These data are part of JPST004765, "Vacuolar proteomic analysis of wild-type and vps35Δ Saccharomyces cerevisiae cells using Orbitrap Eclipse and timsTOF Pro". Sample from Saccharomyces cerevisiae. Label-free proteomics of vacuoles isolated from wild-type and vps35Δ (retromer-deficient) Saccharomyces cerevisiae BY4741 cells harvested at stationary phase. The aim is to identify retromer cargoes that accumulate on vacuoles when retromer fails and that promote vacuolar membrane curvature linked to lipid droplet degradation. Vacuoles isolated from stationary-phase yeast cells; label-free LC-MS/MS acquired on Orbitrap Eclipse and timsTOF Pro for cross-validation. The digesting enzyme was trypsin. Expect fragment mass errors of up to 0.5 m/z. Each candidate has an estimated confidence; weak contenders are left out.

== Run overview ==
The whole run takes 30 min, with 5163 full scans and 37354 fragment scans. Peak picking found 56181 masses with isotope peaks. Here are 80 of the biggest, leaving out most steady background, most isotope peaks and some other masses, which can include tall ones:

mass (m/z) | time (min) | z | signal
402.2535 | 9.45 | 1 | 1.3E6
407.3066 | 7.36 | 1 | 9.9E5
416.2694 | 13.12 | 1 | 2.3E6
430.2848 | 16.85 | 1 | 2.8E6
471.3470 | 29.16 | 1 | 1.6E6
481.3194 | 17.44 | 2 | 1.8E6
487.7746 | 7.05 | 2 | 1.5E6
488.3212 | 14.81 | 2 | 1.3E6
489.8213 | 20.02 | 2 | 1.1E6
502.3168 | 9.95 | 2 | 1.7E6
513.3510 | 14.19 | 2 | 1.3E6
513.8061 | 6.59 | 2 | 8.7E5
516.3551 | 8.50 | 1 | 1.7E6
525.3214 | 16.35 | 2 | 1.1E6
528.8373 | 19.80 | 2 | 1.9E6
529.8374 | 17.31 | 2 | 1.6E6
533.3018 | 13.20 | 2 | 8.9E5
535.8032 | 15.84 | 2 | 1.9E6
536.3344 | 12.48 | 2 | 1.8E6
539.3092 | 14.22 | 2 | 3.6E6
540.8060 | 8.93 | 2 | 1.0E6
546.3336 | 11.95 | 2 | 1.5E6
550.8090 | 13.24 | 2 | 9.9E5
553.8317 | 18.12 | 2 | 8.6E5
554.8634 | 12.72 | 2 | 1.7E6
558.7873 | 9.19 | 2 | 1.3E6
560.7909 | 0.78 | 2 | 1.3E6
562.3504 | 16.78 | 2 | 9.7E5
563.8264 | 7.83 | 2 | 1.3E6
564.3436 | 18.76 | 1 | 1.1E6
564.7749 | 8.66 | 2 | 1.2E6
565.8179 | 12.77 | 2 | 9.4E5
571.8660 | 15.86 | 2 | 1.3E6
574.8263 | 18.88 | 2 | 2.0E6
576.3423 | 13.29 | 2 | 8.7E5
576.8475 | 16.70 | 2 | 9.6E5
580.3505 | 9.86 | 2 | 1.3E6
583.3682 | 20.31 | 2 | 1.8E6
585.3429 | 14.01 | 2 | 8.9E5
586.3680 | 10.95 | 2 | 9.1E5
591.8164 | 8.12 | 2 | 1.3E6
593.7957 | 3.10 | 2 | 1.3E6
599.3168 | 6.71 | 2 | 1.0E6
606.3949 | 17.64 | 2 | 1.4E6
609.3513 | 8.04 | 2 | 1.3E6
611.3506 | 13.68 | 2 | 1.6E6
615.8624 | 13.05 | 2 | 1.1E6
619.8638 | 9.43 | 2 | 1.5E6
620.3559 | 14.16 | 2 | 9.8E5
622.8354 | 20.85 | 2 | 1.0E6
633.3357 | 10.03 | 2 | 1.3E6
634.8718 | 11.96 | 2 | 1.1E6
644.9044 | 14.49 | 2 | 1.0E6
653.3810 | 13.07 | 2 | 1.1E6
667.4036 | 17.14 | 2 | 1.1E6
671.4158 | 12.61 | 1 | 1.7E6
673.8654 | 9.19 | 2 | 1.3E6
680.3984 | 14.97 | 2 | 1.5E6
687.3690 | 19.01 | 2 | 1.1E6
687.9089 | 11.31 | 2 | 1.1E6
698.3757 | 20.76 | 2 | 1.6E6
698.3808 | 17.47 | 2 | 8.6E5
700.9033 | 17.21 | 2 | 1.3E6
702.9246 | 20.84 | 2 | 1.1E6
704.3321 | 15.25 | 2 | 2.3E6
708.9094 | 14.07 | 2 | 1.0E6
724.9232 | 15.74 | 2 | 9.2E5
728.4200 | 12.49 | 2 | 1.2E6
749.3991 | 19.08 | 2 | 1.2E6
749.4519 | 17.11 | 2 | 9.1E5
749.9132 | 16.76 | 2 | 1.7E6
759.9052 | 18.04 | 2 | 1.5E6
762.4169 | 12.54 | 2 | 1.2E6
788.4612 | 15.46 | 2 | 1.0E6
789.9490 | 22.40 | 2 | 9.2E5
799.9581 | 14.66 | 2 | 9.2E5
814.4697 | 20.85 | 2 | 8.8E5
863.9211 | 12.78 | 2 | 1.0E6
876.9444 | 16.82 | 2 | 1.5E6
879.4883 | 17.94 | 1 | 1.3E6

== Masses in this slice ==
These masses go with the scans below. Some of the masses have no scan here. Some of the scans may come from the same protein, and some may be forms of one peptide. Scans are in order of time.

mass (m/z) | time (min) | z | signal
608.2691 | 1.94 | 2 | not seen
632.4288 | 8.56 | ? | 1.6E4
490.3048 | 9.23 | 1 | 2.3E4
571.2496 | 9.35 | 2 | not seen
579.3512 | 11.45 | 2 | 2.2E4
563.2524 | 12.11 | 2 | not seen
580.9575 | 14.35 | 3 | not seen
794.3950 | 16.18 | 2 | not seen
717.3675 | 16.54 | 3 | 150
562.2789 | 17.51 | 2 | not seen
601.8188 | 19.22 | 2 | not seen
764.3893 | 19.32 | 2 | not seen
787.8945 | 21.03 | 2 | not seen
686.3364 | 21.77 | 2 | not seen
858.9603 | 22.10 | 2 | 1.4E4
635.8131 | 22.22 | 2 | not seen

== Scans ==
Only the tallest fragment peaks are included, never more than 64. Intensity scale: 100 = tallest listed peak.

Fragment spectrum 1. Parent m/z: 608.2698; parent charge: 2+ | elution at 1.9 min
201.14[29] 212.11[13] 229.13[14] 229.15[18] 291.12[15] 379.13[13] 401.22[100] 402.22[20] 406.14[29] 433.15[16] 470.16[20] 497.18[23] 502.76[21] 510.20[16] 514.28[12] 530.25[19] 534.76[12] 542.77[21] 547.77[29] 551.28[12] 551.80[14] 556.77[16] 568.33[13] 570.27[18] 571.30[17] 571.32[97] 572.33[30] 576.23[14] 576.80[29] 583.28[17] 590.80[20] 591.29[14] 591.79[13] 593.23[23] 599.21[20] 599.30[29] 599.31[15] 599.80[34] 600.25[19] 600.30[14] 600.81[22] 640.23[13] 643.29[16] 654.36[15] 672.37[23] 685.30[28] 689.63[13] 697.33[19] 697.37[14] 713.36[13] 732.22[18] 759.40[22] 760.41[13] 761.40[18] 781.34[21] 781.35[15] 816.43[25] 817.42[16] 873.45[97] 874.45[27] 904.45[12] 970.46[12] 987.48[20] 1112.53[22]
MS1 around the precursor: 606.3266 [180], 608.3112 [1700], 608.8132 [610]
Leading candidate: NNNGGSTGISHAS - 99%
From: Vacuolar amino acid transporter 3 (AVT3, P36062)
Labelled peaks:
401.22 y4
571.32 y6
873.45 y10
572.33 y6 iso1
201.14 a2
599.30 p-H2O(2+)
685.30 b8-NH3
874.45 y10 iso1
816.43 y9
672.37 y7
759.40 y8
402.22 y4 iso1
987.48 y11
229.15 b2
817.42 y9 iso1
654.36 y7-H2O
760.41 y8 iso1
212.11 b2-NH3
970.46 y11-NH3
551.28 y12(2+)
514.28 y5

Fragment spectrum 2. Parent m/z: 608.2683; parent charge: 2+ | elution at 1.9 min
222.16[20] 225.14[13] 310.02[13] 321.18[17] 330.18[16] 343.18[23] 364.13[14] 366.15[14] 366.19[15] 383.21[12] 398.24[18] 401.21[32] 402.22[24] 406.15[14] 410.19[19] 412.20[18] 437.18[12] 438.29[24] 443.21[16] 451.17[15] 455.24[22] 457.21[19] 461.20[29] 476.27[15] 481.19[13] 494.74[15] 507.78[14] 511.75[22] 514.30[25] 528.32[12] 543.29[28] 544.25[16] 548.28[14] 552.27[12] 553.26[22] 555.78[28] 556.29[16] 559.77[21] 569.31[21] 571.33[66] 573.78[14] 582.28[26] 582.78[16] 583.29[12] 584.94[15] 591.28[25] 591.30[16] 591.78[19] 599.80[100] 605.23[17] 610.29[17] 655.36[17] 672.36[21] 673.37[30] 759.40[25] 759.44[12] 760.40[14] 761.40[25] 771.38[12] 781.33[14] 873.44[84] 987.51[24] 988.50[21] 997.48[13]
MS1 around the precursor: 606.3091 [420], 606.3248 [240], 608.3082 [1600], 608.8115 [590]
Same precursor as scan 1 and at about the same time. The peaks in common include scan 1's y4, y5, y6, y7, y8, y10 and y11.
Leading candidate: NNNGGSTGISHAS - 99%
From: Vacuolar amino acid transporter 3 (AVT3, P36062)
Labelled peaks:
873.44 y10
571.33 y6
401.21 y4
514.30 y5
759.40 y8
987.51 y11
343.18 b3
553.26 y6-H2O
672.36 y7
457.21 b5
383.21 b4-NH3 or y4-H2O

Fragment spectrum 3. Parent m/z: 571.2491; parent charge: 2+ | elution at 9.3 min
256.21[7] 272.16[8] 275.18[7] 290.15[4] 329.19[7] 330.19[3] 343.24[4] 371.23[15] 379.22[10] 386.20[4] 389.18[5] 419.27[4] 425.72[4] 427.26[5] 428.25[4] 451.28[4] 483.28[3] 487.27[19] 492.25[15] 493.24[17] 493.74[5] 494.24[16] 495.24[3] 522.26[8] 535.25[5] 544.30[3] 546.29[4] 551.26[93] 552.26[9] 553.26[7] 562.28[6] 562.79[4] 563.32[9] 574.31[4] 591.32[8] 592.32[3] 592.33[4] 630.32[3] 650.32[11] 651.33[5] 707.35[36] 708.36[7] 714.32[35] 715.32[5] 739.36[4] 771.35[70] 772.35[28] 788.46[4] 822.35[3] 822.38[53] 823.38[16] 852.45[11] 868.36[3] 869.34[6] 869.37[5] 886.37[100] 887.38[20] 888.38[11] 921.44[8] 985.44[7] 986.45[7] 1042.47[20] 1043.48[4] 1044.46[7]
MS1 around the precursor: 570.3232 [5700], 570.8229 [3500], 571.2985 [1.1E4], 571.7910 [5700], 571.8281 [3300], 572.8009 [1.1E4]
Leading candidate: VGVDGYGDM[+15.9949]GR - 99%
From: Vacuolar amino acid transporter 3 (AVT3, P36062)
Labelled peaks:
886.37 y8
551.26 y5
771.35 y7
714.32 y6
772.35 y7 iso1
1042.47 y10
887.38 y8 iso1
493.24 y9(2+)
494.24 y4
371.23 b4
379.22 y3
552.26 y5 iso1
591.32 b6
256.21 b3
985.44 y9
869.34 y8-NH3
562.28 p-H2O(2+)
715.32 y6 iso1
428.25 b5
386.20 y7(2+)
343.24 a4
1043.48 y10 iso1
630.32 b7-H2O
495.24 y4 iso1
868.36 y8-H2O
592.32 b6 iso1

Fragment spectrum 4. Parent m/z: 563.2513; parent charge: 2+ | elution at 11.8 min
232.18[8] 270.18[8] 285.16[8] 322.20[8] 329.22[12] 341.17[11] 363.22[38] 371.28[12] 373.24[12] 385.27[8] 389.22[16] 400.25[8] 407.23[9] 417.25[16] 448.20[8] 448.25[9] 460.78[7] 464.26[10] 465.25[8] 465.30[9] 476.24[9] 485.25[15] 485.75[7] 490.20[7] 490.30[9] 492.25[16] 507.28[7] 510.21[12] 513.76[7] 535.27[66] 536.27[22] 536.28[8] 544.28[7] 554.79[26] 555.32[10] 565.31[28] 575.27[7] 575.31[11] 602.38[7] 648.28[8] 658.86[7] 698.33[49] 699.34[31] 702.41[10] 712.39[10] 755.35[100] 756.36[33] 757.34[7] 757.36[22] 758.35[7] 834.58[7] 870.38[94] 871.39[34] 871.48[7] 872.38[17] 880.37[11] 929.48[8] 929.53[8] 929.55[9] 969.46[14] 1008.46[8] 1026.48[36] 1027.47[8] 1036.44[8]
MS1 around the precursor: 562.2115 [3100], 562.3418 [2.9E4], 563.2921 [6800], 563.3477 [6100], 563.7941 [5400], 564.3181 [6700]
Relative to scan 3, the neutral mass is about 16.00 Da lighter. The peaks in common include that scan's b4. Shifted by that mass: scan 3's y3 to 363.22, y5 to 535.27, y6 to 698.33, y7 to 755.35, y8 to 870.38.
Leading candidate: VGVDGYGDMGR - 99%
From: Vacuolar amino acid transporter 3 (AVT3, P36062)
Labelled peaks:
755.35 y7
870.38 y8
535.27 y5
698.33 y6
363.22 y3
1026.48 y10
871.39 y8 iso1
756.36 y7 iso1
536.27 y5 iso1
485.25 y9(2+)
969.46 y9
371.28 b4
232.18 y2
400.25 a5
1027.47 y10 iso1
648.28 b7
1008.46 y10-H2O
513.76 y10(2+)

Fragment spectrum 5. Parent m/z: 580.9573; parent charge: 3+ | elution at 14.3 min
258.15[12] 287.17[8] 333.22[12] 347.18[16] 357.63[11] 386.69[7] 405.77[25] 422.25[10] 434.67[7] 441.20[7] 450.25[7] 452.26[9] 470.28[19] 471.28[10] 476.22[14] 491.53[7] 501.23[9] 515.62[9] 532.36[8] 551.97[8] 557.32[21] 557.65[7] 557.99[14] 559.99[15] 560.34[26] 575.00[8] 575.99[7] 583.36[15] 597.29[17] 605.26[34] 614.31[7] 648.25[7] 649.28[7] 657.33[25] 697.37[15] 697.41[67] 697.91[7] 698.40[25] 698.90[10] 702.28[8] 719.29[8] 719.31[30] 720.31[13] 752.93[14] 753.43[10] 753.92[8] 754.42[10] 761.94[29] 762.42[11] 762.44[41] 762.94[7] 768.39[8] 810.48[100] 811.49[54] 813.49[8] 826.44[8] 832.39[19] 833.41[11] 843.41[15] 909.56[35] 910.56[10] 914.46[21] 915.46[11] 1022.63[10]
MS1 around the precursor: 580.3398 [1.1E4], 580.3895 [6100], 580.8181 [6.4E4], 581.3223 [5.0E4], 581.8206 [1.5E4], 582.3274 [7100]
Leading candidate: AM[+15.9949]QEENLVLNLHGEK - 99%
From: Dihydroorotase (URA4, P20051)
Labelled peaks:
810.48 y7
697.41 y6
811.49 y7 iso1
909.56 y8
605.26 b5
719.31 b6
761.94 y13(2+)
405.77 y7(2+)
832.39 b7
470.28 y4
347.18 b3
559.99 y10-H2O(2+)
583.36 y5
476.22 b4
720.31 b6 iso1
333.22 y3
258.15 y2-H2O
833.41 b7 iso1
910.56 y8 iso1
1022.63 y9
452.26 y4-H2O
702.28 b6-NH3
826.44 y14-H2O(2+)
575.00 p-H2O(3+)
697.91 y12(2+)

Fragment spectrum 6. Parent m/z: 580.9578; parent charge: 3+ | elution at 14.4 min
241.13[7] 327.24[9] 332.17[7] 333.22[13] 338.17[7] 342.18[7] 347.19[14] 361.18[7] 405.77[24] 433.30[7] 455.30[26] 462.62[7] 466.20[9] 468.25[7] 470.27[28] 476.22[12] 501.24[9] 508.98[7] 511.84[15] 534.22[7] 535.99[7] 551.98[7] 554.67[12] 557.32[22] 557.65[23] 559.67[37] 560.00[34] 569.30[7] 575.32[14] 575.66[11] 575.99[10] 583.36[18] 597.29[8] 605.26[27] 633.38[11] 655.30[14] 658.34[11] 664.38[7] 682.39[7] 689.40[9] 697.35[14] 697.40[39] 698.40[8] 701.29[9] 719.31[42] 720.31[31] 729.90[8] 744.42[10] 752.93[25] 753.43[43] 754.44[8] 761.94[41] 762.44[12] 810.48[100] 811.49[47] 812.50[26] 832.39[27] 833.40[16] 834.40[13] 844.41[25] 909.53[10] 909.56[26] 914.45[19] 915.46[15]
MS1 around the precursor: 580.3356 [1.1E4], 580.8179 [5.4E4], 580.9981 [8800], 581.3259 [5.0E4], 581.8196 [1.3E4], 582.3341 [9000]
The same precursor as scan 5 and at about the same time. Shared peaks include scan 5's y3, y4, y5, y6, y7, y7(2+), y8 and y13(2+).
Leading candidate: AM[+15.9949]QEENLVLNLHGEK - 99%
From: Dihydroorotase (URA4, P20051)
Labelled peaks:
810.48 y7
811.49 y7 iso1
719.31 b6
761.94 y13(2+)
697.40 y6
560.00 y10-H2O(2+)
470.27 y4
832.39 b7
605.26 b5
455.30 y8(2+)
909.56 y8
405.77 y7(2+)
557.65 y14(3+)
583.36 y5
833.40 b7 iso1
511.84 y9(2+)
575.32 p-H2O(3+)
347.19 b3
333.22 y3
476.22 b4
633.38 y11(2+)
701.29 b6-H2O
466.20 b8(2+)
698.40 y6 iso1

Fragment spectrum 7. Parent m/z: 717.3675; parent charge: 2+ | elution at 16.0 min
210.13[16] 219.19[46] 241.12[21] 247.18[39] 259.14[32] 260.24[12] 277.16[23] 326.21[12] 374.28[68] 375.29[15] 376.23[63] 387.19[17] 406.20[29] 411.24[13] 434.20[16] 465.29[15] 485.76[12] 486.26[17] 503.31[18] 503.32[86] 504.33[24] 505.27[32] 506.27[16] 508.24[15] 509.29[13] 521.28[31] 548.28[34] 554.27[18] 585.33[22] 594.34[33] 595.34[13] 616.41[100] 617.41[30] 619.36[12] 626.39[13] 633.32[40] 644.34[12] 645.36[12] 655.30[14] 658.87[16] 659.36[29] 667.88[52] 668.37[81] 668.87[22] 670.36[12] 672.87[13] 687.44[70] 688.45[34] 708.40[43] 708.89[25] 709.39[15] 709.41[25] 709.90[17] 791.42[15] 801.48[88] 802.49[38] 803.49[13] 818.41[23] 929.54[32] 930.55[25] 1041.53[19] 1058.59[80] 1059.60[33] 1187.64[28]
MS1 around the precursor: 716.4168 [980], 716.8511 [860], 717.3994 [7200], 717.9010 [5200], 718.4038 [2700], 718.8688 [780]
Leading candidate: VFEEQNALENLK - 99%
From: Dihydroorotase (URA4, P20051)
Labelled peaks:
616.41 y5
801.48 y7
503.32 y4
1058.59 y9
687.44 y6
374.28 y3
376.23 b3
667.88 y11(2+)
219.19 a2
708.40 p-H2O(2+)
633.32 b5
247.18 b2
802.49 y7 iso1
688.45 y6 iso1
1059.60 y9 iso1
594.34 y10(2+)
505.27 b4
929.54 y8
617.41 y5 iso1
1187.64 y10
504.33 y4 iso1
818.41 b7
1041.53 y9-NH3
486.26 y4-NH3
465.29 y8(2+)
375.29 y3 iso1
260.24 y2

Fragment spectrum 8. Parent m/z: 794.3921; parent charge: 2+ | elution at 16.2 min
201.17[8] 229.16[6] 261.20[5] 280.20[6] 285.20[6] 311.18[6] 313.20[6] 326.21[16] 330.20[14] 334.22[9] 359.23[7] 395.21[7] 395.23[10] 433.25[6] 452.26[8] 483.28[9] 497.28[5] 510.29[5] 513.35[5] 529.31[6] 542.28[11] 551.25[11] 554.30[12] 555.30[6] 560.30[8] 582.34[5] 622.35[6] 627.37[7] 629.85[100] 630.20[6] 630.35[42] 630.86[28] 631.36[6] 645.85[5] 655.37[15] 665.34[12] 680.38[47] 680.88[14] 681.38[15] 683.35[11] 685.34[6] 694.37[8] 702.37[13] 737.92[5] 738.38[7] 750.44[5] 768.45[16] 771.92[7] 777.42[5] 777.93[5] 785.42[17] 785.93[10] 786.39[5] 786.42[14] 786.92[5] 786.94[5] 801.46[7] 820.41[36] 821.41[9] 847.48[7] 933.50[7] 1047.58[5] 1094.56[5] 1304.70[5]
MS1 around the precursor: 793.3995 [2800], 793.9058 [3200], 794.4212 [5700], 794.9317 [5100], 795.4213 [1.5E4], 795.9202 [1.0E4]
Leading candidate: DLTPDLIHEAAQQH - 99%
From: Dihydroorotase (URA4, P20051)
Labelled peaks:
629.85 y11(2+)
680.38 y12(2+)
820.41 y7
785.42 p-H2O(2+)
768.45 b7
655.37 b6
330.20 b3
665.34 y6-H2O
554.30 y5
683.35 y6
542.28 b5
395.23 y3-NH3
821.41 y7 iso1
483.28 y4
201.17 a2
627.37 a6
933.50 y8
229.16 b2
313.20 b3-NH3
555.30 y5 iso1
750.44 b7-H2O
1304.70 b12

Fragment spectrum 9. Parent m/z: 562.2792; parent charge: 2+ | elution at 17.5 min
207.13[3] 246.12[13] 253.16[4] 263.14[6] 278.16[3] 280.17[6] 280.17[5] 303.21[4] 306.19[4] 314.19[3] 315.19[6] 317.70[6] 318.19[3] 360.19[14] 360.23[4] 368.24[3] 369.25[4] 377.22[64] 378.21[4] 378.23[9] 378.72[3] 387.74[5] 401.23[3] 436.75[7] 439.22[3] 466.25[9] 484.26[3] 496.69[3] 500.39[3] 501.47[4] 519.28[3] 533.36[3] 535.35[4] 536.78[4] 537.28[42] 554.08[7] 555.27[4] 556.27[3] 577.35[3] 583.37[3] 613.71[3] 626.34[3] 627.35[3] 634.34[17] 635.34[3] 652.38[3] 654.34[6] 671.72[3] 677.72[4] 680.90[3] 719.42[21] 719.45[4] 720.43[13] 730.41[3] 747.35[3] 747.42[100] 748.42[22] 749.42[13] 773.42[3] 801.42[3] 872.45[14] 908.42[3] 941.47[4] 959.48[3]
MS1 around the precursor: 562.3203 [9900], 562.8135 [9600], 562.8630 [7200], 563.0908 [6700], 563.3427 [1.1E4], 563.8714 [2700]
Leading candidate: HNVDAPIPNF - 99%
From: Vacuolar amino acid transporter 3 (AVT3, P36062)
Labelled peaks:
747.42 b7
377.22 y3
537.28 b5
748.42 b7 iso1
719.42 a7
634.34 b6
872.45 y8
360.19 y3-NH3
466.25 b4
280.17 y2
263.14 y2-NH3
378.21 y3 iso1
941.47 b9-NH3
635.34 b6 iso1
773.42 y7
730.41 b7-NH3
519.28 b5-H2O

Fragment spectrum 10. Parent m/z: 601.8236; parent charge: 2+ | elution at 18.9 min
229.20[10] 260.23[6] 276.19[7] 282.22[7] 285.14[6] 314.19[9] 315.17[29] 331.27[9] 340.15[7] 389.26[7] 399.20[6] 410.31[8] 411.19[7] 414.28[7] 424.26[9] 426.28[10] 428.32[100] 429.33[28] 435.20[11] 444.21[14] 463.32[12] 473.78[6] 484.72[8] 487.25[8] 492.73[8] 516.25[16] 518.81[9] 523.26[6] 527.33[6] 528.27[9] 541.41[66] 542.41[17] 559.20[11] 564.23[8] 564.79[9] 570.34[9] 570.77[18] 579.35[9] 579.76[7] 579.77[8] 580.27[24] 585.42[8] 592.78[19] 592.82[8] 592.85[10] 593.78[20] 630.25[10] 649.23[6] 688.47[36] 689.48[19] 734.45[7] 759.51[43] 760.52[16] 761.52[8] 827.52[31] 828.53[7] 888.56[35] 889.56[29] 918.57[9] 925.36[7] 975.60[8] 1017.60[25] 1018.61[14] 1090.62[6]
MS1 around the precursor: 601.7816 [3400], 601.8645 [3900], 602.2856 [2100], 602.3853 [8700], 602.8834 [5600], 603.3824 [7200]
Leading candidate: NAEEAFLPALK - 99%
From: Dihydroorotase (URA4, P20051)
Labelled peaks:
428.32 y4
541.41 y5
759.51 y7
688.47 y6
888.56 y8
315.17 b3
429.33 y4 iso1
1017.60 y9
592.78 p-H2O(2+)
689.48 y6 iso1
542.41 y5 iso1
760.52 y7 iso1
1018.61 y9 iso1
444.21 b4
426.28 b4-H2O
314.19 y3-NH3
331.27 y3
410.31 y4-H2O
487.25 a5
925.36 b9-H2O
260.23 y2

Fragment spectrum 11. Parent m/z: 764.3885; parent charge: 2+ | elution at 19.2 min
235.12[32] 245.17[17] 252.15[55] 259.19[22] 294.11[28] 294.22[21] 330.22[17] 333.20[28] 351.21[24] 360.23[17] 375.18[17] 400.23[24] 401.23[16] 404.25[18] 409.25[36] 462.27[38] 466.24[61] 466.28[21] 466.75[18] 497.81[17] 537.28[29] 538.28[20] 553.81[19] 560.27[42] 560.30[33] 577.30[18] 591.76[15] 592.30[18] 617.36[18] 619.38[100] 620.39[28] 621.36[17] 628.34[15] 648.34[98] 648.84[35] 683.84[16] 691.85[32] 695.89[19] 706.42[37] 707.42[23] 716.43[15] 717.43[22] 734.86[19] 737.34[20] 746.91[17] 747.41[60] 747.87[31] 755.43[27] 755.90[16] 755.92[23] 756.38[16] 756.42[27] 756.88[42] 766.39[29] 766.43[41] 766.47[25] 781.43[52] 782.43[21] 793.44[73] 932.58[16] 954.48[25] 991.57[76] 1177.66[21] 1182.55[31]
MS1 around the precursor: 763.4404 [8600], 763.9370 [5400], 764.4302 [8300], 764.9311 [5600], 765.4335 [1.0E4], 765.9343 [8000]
Against scan 9, the neutral mass is about 404.22 Da heavier. Shared peaks include scan 9's b4, b5 and b7. Shifted by that mass: that scan's y3 to 781.43 (y6 here), y7 to 1177.66 (y10 here).
Leading candidate: HNVDAPIPNFFTR - 99%
From: Vacuolar amino acid transporter 3 (AVT3, P36062)
Labelled peaks:
991.57 y8
466.24 b4
747.41 b7
252.15 b2
781.43 y6
235.12 b2-NH3
537.28 b5
333.20 b3-H2O
755.43 p-H2O(2+)
351.21 b3
259.19 y2-NH3
782.43 y6 iso1
1177.66 y10
695.89 y12(2+)
617.36 b6-NH3

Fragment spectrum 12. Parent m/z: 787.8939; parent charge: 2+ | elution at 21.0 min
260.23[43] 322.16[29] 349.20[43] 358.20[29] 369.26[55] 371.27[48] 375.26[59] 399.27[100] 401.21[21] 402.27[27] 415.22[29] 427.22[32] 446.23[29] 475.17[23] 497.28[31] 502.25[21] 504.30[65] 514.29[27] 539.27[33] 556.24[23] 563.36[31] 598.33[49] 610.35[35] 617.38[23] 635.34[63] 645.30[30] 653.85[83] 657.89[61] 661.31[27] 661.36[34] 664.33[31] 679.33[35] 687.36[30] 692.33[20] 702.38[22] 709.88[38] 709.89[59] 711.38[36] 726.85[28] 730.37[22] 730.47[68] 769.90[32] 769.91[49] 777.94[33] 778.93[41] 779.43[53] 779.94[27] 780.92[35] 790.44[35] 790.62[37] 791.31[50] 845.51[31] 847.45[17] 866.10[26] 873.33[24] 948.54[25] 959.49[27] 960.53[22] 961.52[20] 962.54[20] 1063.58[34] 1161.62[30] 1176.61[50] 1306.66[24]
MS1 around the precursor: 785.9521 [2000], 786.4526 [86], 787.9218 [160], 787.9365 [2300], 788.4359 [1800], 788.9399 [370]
Leading candidate: VGIEDTDDLLEDIK - 99%
From: Cystathionine gamma-lyase (CYS3, P31373)
Labelled peaks:
399.27 b4
730.47 y6
504.30 y4
375.26 y3
709.89 y12(2+)
1176.61 y10
371.27 a4
260.23 y2
778.93 p-H2O(2+)
845.51 y7
358.20 y3-NH3
514.29 b5
617.38 y5
730.37 b7
702.38 a7
960.53 y8

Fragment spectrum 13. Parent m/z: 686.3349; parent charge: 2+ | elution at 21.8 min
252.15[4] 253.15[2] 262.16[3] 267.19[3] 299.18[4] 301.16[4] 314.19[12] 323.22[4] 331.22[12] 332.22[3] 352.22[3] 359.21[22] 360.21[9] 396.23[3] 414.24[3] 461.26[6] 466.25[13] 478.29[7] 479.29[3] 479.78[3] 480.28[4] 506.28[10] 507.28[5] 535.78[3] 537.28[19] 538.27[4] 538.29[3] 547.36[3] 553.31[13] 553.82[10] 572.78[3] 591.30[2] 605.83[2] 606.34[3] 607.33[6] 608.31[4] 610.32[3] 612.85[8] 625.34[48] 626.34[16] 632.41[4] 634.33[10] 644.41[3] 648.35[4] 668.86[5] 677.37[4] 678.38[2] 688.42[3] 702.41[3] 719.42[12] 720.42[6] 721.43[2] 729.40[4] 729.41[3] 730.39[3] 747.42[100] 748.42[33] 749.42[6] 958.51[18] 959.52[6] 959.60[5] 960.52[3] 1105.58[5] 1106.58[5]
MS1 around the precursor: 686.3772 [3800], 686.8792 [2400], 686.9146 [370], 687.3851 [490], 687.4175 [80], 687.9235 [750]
Relative to scan 11, the neutral mass is about 156.11 Da lighter. Shared peaks include that scan's b2, b4, b5 and b7. Moved by the same mass: scan 11's y6 to 625.34 (y5 here).
Leading candidate: HNVDAPIPNFFT - 99%
From: Vacuolar amino acid transporter 3 (AVT3, P36062)
Labelled peaks:
747.42 b7
625.34 y5
748.42 b7 iso1
537.28 b5
958.51 b9
626.34 y5 iso1
553.31 b10(2+)
466.25 b4
719.42 a7
634.33 b6
959.52 b9 iso1
607.33 y5-H2O
1105.58 b10
1106.58 b10 iso1
323.22 a3
538.27 b5 iso1
677.37 p-H2O(2+)
729.40 b7-H2O
252.15 b2
396.23 y3-H2O
606.34 a6
414.24 y3
267.19 y2

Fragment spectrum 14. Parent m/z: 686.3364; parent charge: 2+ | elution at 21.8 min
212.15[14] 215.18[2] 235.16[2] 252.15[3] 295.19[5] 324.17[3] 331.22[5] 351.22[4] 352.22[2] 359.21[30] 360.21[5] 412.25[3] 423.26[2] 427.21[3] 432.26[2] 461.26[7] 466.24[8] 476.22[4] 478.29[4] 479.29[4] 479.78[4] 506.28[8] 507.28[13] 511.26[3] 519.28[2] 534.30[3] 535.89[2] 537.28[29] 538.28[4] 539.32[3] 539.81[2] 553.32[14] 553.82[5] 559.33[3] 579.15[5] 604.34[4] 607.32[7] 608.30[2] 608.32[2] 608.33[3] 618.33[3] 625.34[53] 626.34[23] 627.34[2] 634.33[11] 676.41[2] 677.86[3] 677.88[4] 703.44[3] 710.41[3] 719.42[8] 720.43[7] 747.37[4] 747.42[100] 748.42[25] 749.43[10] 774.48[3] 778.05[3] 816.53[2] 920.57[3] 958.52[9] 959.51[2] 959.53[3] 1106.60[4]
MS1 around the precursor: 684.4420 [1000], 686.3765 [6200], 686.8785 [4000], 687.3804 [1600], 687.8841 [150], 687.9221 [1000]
The same precursor as scan 13 and at about the same time. Shared peaks include scan 13's b2, b4, b5, b6, b7, b9, b10(2+) and y5.
Leading candidate: HNVDAPIPNFFT - 99%
From: Vacuolar amino acid transporter 3 (AVT3, P36062)
Labelled peaks:
747.42 b7
625.34 y5
537.28 b5
748.42 b7 iso1
626.34 y5 iso1
553.32 b10(2+)
634.33 b6
958.52 b9
466.24 b4
719.42 a7
607.32 y5-H2O
351.22 b3
538.28 b5 iso1
252.15 b2
511.26 y4-NH3
519.28 b5-H2O
959.51 b9 iso1
235.16 b2-NH3

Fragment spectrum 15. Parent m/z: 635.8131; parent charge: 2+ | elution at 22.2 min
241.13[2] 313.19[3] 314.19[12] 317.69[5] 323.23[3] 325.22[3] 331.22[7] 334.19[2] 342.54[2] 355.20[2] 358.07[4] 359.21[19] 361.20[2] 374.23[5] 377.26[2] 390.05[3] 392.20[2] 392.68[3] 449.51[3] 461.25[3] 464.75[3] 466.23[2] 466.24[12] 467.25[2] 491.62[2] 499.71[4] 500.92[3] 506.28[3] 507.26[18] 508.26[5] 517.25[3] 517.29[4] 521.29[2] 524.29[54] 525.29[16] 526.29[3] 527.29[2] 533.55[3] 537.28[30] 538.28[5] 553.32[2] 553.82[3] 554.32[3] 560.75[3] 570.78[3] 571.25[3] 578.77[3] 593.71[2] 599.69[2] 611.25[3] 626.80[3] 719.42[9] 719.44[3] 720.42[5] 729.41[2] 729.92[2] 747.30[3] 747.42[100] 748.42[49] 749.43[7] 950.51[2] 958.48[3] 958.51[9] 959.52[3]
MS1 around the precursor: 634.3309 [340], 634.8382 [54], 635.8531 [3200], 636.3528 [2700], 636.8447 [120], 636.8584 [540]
Against scan 13, this peptide measures about 101.04 Da lighter. Shared peaks include that scan's b4, b5, b7 and b9. Moved by the same mass: that scan's y3 to 313.19 (y2 here), y5 to 524.29 (y4 here).
Leading candidate: HNVDAPIPNFF - 99%
From: Vacuolar amino acid transporter 3 (AVT3, P36062)
Labelled peaks:
747.42 b7
524.29 y4
748.42 b7 iso1
537.28 b5
507.26 y4-NH3
525.29 y4 iso1
466.24 b4
719.42 a7
958.51 b9
508.26 y4-NH3 iso1
538.28 b5 iso1
313.19 y2
506.28 y4-H2O
959.52 b9 iso1
323.23 a3
467.25 b4 iso1
729.41 b7-H2O
334.19 b3-NH3

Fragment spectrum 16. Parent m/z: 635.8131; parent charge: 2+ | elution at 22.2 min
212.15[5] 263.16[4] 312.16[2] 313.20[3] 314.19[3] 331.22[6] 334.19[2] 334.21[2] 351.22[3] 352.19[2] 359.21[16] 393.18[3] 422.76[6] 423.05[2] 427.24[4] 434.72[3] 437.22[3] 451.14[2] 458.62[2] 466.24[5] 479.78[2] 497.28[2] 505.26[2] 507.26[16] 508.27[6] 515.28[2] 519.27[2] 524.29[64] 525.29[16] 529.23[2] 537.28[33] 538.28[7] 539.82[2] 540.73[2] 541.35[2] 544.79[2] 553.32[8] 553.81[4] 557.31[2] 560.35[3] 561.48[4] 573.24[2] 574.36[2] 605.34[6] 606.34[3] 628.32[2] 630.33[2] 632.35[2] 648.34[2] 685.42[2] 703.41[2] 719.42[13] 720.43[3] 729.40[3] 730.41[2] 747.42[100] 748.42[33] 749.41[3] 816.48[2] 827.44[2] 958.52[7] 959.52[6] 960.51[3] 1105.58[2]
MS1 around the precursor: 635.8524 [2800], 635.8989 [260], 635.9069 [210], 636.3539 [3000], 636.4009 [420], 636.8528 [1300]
Same precursor as scan 15 and at about the same time. The peaks in common include that scan's b4, b5, b7, b9, y2 and y4.
Leading candidate: HNVDAPIPNFF - 99%
From: Vacuolar amino acid transporter 3 (AVT3, P36062)
Labelled peaks:
747.42 b7
524.29 y4
537.28 b5
748.42 b7 iso1
525.29 y4 iso1
507.26 y4-NH3
719.42 a7
958.52 b9
538.28 b5 iso1
508.27 y4-NH3 iso1
466.24 b4
427.24 y3
313.20 y2
351.22 b3
729.40 b7-H2O
1105.58 b10
519.27 b5-H2O
334.19 b3-NH3

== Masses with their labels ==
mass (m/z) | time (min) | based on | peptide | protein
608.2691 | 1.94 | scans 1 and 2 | NNNGGSTGISHAS | AVT3
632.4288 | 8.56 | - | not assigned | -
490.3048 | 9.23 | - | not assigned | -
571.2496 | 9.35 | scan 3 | VGVDGYGDM[+15.9949]GR | AVT3
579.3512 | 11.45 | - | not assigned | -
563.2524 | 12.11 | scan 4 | VGVDGYGDMGR | AVT3
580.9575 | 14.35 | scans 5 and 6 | AM[+15.9949]QEENLVLNLHGEK | URA4
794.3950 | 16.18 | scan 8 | DLTPDLIHEAAQQH | URA4
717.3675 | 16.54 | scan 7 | VFEEQNALENLK | URA4
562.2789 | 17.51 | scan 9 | HNVDAPIPNF | AVT3
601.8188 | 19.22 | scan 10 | NAEEAFLPALK | URA4
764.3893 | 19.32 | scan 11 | HNVDAPIPNFFTR | AVT3
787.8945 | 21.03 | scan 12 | VGIEDTDDLLEDIK | CYS3
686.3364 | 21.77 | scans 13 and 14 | HNVDAPIPNFFT | AVT3
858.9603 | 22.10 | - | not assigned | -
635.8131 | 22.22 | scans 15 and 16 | HNVDAPIPNFF | AVT3

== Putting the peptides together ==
- Scans 1, 2, 3, 4, 9, 11, 13, 14, 15 and 16: 6 peptides of Vacuolar amino acid transporter 3 (AVT3, P36062). These scans cover residues 21-33, 230-242 and 355-365 of its 692 residues.
- Scans 5, 6, 7, 8 and 10: 4 peptides of Dihydroorotase (URA4, P20051). These scans cover residues 79-92, 126-140, 155-165 and 290-301 of its 364 residues.